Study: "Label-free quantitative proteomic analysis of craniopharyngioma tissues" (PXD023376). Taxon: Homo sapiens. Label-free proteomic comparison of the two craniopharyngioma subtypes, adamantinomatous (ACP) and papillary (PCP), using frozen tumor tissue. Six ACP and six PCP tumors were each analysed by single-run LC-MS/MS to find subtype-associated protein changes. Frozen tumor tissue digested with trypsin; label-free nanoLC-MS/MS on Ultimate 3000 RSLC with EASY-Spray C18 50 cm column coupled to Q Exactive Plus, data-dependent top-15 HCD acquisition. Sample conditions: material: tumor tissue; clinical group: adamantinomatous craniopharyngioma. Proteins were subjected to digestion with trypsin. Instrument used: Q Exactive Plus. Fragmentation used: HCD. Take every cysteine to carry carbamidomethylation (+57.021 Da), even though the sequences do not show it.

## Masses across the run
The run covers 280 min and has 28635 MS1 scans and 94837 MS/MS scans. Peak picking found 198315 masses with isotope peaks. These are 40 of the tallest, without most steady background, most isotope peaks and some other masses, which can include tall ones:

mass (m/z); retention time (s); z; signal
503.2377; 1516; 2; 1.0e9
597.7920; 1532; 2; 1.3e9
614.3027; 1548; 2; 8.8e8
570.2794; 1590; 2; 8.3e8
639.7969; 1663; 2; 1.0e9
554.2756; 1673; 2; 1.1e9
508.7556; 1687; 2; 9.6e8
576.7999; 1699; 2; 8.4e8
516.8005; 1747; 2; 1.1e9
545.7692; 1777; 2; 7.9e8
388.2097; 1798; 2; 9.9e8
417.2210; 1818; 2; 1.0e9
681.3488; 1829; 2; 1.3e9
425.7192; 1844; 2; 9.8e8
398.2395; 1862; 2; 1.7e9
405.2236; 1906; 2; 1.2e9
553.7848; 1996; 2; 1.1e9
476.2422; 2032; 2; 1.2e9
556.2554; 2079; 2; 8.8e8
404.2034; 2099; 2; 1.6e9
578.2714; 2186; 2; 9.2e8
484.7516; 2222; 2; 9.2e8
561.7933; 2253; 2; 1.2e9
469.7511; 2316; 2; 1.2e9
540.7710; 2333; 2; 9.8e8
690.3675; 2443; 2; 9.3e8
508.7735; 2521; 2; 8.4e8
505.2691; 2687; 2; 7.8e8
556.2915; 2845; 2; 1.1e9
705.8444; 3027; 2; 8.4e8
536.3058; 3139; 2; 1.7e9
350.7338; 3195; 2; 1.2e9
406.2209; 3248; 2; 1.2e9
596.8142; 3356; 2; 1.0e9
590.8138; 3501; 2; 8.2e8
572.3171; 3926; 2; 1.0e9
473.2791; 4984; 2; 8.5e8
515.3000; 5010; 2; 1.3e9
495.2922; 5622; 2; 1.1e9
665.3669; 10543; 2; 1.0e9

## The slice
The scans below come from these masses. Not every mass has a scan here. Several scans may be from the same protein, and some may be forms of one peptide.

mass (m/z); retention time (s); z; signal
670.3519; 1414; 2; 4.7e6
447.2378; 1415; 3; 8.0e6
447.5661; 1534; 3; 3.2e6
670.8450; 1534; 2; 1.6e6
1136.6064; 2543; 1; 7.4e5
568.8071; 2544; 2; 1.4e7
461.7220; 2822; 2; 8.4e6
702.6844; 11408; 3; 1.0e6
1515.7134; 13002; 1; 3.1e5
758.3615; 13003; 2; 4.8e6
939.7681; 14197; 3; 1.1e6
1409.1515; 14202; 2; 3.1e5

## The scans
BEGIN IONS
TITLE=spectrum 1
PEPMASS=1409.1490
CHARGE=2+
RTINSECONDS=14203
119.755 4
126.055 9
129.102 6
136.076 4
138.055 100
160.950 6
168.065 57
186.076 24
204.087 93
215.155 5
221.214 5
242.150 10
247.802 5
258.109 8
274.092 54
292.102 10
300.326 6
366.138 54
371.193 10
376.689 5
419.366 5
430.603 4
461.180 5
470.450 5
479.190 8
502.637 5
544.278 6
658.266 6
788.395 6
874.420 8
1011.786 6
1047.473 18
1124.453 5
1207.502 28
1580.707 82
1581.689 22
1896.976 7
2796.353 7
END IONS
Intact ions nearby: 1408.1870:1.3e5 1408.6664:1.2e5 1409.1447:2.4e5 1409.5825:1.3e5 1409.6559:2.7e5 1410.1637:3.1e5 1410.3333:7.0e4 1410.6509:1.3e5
Possible sequences: {"IQEWYEFQIPYICPDYQSYFK": 0.90}
Peaks accounted for:
544.278 → y4
1047.473 → y8
1207.502 → y9
1580.707 → y12
242.150 → b2
371.193 → b3
129.102 → y1-H2O
461.180 → internal-EWY-H2O
479.190 → internal-EWY
136.076 → immonium Y

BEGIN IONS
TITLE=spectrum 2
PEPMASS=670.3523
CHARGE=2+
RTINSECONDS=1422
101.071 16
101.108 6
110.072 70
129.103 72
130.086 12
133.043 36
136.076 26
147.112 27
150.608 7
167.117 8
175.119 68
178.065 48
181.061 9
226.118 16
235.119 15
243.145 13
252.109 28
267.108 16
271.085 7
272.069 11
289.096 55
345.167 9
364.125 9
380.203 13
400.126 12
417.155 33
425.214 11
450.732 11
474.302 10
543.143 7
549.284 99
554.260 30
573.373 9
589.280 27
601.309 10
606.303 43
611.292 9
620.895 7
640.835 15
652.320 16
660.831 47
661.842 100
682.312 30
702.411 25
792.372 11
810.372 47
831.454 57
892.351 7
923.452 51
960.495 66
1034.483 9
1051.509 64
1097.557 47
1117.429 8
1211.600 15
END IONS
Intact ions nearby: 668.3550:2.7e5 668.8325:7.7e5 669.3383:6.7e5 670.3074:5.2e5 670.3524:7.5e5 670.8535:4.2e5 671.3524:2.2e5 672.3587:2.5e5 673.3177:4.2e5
Possible sequences: {"KNHEEEVSVLR": 0.99}
Peaks accounted for:
175.119 → y1
474.302 → y4
573.373 → y5
702.411 → y6
831.454 → y7
960.495 → y8
1097.557 → y9
549.284 → y9^2+
1211.600 → y10
606.303 → y10^2+
243.145 → b2
380.203 → b3
226.118 → b2-NH3
1034.483 → b9-H2O
101.108 → a1
661.842 → parent-NH3^2+
252.109 → internal-NH
267.108 → internal-HE
110.072 → immonium H

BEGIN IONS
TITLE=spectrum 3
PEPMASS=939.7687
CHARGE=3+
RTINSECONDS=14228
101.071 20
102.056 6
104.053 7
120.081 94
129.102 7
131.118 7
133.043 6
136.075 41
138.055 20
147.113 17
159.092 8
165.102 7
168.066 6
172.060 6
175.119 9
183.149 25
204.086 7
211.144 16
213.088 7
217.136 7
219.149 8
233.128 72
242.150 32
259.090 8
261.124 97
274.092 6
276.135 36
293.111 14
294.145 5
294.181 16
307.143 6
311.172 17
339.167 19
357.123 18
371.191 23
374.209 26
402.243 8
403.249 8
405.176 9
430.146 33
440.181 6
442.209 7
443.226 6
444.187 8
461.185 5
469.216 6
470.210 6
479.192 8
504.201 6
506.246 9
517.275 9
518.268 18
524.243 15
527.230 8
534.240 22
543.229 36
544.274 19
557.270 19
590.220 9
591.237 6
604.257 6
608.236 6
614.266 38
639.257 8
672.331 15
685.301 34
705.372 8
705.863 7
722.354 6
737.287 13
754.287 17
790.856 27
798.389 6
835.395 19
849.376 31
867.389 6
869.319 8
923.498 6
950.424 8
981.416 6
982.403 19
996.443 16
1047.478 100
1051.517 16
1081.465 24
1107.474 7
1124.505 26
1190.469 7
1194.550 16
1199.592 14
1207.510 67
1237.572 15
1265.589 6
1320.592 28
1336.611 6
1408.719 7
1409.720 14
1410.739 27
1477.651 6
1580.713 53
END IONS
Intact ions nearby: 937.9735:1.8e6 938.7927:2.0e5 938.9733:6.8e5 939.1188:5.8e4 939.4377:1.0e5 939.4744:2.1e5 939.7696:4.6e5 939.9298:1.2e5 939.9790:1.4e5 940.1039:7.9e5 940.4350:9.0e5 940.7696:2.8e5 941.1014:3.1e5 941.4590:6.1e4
Same neutral mass as scan 1, at another charge and at about the same time. Recurring here: scan 1's b2, b3, y4, y8, y9 and y12.
Possible sequences: {"IQEWYEFQIPYICPDYQSYFK": 0.99}
Peaks accounted for:
147.113 → y1
294.181 → y2
544.274 → y4
672.331 → y5
835.395 → y6
950.424 → y7
1047.478 → y8
524.243 → y8^2+
1207.510 → y9
604.257 → y9^2+
1320.592 → y10
1580.713 → y12
790.856 → y12^2+
242.150 → b2
371.191 → b3
557.270 → b4
849.376 → b6
996.443 → b7
1124.505 → b8
129.102 → y1-H2O
1190.469 → y9-NH3
1107.474 → b8-NH3
183.149 → internal-IP-CO
211.144 → internal-IP
213.088 → internal-PD
233.128 → internal-PY-CO
261.124 → internal-PY
276.135 → internal-FQ
293.111 → internal-YE
374.209 → internal-IPY
405.176 → internal-EFQ
440.181 → internal-YEF
444.187 → internal-QEW
461.185 → internal-EWY-H2O
479.192 → internal-EWY
534.240 → internal-PYIC
591.237 → internal-PDYQS
608.236 → internal-EWYE
101.071 → immonium Q
102.056 → immonium E
120.081 → immonium F
133.043 → immonium C(cam)
136.075 → immonium Y
159.092 → immonium W

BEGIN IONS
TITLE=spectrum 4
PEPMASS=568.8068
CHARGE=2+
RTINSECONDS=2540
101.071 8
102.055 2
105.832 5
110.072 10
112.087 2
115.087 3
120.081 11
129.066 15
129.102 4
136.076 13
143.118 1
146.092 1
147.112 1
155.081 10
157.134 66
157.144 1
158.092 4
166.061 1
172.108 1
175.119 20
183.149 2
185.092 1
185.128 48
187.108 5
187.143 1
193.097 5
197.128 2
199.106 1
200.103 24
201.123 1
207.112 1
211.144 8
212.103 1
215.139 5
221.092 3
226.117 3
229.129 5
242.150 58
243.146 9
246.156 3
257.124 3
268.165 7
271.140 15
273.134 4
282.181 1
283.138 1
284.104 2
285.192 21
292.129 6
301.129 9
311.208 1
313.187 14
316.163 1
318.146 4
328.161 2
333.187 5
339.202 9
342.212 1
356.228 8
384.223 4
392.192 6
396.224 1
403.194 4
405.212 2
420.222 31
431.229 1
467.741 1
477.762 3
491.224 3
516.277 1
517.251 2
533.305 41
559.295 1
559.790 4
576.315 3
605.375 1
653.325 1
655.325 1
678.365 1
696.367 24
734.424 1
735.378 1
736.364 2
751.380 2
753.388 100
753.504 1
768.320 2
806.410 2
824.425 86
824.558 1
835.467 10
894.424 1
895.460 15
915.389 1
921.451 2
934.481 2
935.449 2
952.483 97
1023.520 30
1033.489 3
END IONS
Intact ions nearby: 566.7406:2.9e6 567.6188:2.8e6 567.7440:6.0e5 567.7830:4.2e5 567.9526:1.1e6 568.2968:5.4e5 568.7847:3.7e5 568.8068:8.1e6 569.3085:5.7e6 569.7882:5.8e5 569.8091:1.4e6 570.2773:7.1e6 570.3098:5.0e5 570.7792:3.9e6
Possible sequences: {"LAGAAGYISSAR": 0.99}
Peaks accounted for:
175.119 → y1
246.156 → y2
333.187 → y3
420.222 → y4
533.305 → y5
696.367 → y6
753.388 → y7
824.425 → y8
895.460 → y9
952.483 → y10
1023.520 → y11
185.128 → b2
242.150 → b3
313.187 → b4
384.223 → b5
158.092 → y1-NH3
229.129 → y2-NH3
316.163 → y3-NH3
403.194 → y4-NH3
516.277 → y5-NH3
735.378 → y7-H2O
736.364 → y7-NH3
806.410 → y8-H2O
934.481 → y10-H2O
935.449 → y10-NH3
467.741 → y10-H2O^2+
157.134 → a2
285.192 → a4
356.228 → a5
101.071 → internal-AG-CO
129.066 → internal-AG
193.097 → internal-GY-CO
200.103 → internal-AGA
201.123 → internal-IS
221.092 → internal-GY
257.124 → internal-GAAG
271.140 → internal-AGAA
292.129 → internal-AGY
405.212 → internal-AGYI
112.087 → immonium R-NH3
136.076 → immonium Y

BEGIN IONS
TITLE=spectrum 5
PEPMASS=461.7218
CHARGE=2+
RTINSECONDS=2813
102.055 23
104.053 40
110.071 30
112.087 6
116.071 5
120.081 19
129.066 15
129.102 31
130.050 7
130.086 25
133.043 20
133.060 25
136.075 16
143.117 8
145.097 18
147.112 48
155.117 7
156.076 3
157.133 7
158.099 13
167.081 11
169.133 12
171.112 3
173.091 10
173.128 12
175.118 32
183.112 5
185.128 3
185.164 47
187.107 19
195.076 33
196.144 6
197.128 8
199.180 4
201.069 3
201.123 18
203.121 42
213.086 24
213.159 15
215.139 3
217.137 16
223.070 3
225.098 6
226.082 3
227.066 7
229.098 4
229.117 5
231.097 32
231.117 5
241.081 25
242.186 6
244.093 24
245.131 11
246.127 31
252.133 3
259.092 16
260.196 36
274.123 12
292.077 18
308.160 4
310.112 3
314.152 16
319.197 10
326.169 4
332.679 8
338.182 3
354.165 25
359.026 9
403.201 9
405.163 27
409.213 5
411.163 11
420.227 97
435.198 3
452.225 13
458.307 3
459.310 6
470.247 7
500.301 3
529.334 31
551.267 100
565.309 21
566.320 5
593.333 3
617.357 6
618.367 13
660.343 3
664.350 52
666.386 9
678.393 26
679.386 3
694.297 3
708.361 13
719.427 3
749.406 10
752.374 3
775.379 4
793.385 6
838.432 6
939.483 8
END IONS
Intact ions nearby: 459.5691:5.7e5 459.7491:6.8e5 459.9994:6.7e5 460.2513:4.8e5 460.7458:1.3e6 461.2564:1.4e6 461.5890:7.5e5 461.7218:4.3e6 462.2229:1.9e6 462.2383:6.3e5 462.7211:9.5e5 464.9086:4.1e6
Possible sequences: {"EELMCLK": 0.99}
Peaks accounted for:
147.112 → y1
260.196 → y2
420.227 → y3
551.267 → y4
664.350 → y5
332.679 → y5^2+
259.092 → b2
129.102 → y1-H2O
130.086 → y1-NH3
242.186 → y2-H2O
403.201 → y3-NH3
775.379 → y6-H2O
241.081 → b2-H2O
354.165 → b3-H2O
102.055 → a1
231.097 → a2
405.163 → internal-LMC
104.053 → immonium M
133.043 → immonium C(cam)

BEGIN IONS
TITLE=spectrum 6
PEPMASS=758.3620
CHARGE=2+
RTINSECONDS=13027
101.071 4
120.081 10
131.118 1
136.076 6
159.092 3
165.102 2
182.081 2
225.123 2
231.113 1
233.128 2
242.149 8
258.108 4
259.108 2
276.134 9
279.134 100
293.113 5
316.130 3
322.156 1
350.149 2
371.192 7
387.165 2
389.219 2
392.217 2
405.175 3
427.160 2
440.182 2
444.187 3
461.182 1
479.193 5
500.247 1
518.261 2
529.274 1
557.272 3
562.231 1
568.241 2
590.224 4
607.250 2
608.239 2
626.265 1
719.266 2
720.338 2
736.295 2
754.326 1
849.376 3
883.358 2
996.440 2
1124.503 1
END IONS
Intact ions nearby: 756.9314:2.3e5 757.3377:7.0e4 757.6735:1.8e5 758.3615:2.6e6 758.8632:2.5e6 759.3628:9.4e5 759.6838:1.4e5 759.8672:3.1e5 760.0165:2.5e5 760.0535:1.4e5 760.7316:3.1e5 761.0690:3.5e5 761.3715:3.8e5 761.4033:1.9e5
Against scan 1, the neutral mass is about 1301.57 Da lighter. Recurring here: scan 1's b2 and b3. Moved by the same mass: that scan's y12 to 279.134 (y2 here).
Possible sequences: {"IQEWYEFQIPY": 0.99}
Peaks accounted for:
182.081 → y1
279.134 → y2
392.217 → y3
242.149 → b2
371.192 → b3
557.272 → b4
720.338 → b5
849.376 → b6
996.440 → b7
1124.503 → b8
225.123 → b2-NH3
529.274 → a4
258.108 → internal-QE
276.134 → internal-FQ
293.113 → internal-YE
316.130 → internal-EW
322.156 → internal-WY-CO
350.149 → internal-WY
387.165 → internal-EFQ-H2O
389.219 → internal-FQI
405.175 → internal-EFQ
440.182 → internal-YEF
444.187 → internal-QEW
461.182 → internal-EWY-H2O
479.193 → internal-EWY
518.261 → internal-EFQI
568.241 → internal-YEFQ
607.250 → internal-QEWY
101.071 → immonium Q
120.081 → immonium F
136.076 → immonium Y
159.092 → immonium W

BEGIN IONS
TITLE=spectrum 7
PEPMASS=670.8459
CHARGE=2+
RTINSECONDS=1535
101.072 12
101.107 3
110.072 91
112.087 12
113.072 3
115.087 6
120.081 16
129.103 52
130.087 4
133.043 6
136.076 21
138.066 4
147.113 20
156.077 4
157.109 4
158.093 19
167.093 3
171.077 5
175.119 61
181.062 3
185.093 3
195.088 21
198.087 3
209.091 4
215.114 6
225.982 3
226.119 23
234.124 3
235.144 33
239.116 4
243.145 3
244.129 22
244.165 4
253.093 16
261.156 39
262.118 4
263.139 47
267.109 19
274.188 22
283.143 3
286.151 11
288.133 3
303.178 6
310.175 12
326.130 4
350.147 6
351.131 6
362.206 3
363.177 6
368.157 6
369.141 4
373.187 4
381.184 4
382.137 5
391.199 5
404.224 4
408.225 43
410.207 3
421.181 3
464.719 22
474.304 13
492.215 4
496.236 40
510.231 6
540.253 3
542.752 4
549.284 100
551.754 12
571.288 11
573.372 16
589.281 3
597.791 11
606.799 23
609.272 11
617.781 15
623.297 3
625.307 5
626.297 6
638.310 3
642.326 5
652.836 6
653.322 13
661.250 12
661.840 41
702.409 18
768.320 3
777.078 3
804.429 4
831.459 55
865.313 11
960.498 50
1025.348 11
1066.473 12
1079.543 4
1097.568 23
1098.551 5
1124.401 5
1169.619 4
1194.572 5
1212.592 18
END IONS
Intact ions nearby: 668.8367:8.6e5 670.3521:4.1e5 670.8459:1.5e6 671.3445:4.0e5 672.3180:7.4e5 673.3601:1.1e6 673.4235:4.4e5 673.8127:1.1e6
Relative to scan 2, the neutral mass is about 0.99 Da heavier. Recurring here: scan 2's y1, y4, y5, y6, y7, y8, y9 and y9^2+. Moved by the same mass, divided by the ion's charge: that scan's b2 to 244.129, b3 to 381.184, y10 to 1212.592, y10^2+ to 606.799.
Possible sequences: {"KN[+0.9840]HEEEVSVLR": 0.98}
Peaks accounted for:
175.119 → y1
474.304 → y4
573.372 → y5
702.409 → y6
831.459 → y7
960.498 → y8
1097.568 → y9
549.284 → y9^2+
1212.592 → y10
606.799 → y10^2+
244.129 → b2
381.184 → b3
510.231 → b4
768.320 → b6
157.109 → y1-H2O
158.093 → y1-NH3
1079.543 → y9-H2O
1194.572 → y10-H2O
597.791 → y10-H2O^2+
226.119 → b2-H2O
363.177 → b3-H2O
492.215 → b4-H2O
101.107 → a1
661.840 → parent-H2O^2+
239.116 → internal-HE-CO
253.093 → internal-N[+0.9840]H
267.109 → internal-HE
382.137 → internal-N[+0.9840]HE
110.072 → immonium H
112.087 → immonium R-NH3

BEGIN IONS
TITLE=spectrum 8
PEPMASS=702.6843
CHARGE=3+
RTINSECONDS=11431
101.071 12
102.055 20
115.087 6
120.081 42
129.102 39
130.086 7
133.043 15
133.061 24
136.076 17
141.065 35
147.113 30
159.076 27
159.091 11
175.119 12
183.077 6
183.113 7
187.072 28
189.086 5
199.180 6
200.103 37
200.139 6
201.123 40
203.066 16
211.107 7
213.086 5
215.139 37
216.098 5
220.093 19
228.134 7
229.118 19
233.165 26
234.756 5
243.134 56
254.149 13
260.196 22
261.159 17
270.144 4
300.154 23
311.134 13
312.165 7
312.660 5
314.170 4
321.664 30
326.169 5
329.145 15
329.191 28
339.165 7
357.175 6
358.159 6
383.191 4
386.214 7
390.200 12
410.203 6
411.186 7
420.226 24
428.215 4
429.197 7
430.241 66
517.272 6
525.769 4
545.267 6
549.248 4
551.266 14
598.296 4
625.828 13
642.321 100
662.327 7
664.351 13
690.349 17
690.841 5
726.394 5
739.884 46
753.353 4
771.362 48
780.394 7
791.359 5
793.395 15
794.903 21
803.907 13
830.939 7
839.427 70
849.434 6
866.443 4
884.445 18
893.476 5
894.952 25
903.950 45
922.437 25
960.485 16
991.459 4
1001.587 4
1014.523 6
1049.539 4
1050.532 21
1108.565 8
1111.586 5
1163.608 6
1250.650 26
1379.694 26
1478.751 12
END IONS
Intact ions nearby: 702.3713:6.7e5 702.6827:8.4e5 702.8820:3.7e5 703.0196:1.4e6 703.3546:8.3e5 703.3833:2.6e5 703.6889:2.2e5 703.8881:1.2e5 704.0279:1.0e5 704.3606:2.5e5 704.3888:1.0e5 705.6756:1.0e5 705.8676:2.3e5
Against scan 5, the neutral mass is about 1183.60 Da heavier. The peaks in common include scan 5's y1, y2, y3, y4 and y5.
Possible sequences: {"ADLEAQVESLKEELMCLK": 0.99}
Peaks accounted for:
147.113 → y1
260.196 → y2
420.226 → y3
551.266 → y4
664.351 → y5
793.395 → y6
922.437 → y7
1050.532 → y8
525.769 → y8^2+
1163.608 → y9
1250.650 → y10
625.828 → y10^2+
1379.694 → y11
690.349 → y11^2+
1478.751 → y12
739.884 → y12^2+
803.907 → y13^2+
839.427 → y14^2+
903.950 → y15^2+
960.485 → y16^2+
187.072 → b2
300.154 → b3
429.197 → b4
129.102 → y1-H2O
130.086 → y1-NH3
794.903 → y13-H2O^2+
894.952 → y15-H2O^2+
411.186 → b4-H2O
159.076 → a2
311.134 → internal-EAQ-H2O
314.170 → internal-LEA
329.145 → internal-EAQ
339.165 → internal-QVE-H2O
357.175 → internal-QVE
358.159 → internal-DLE
428.215 → internal-EAQV
101.071 → immonium Q
102.055 → immonium E
133.043 → immonium C(cam)

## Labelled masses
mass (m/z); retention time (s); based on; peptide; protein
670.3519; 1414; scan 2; KNHEEEVSVLR; KRT36 (or a close relative)
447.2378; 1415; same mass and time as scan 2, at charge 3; KNHEEEVSVLR; KRT36 (or a close relative)
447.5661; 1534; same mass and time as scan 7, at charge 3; KN[+0.9840]HEEEVSVLR; KRT36 (or a close relative)
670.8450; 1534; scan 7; KN[+0.9840]HEEEVSVLR; KRT36 (or a close relative)
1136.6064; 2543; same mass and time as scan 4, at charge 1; LAGAAGYISSAR; KRT36 (or a close relative)
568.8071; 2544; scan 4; LAGAAGYISSAR; KRT36 (or a close relative)
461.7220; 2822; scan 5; EELMCLK; KRT36 (or a close relative)
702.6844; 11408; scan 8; ADLEAQVESLKEELMCLK; KRT36 (or a close relative)
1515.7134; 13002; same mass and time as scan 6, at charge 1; IQEWYEFQIPY; KRT36 (or a close relative)
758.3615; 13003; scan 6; IQEWYEFQIPY; KRT36 (or a close relative)
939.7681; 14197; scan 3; IQEWYEFQIPYICPDYQSYFK; KRT36 (or a close relative)
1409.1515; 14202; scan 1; IQEWYEFQIPYICPDYQSYFK; KRT36 (or a close relative)

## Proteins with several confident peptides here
- Scans 1, 2, 3, 4, 5, 6, 7 and 8: 6 peptides of Keratin, type I cuticular Ha6 (KRT36, O76013). These scans cover residues 42-53, 125-145 and 211-239 of its 467 residues. 2 of the peptides could also come from a close relative.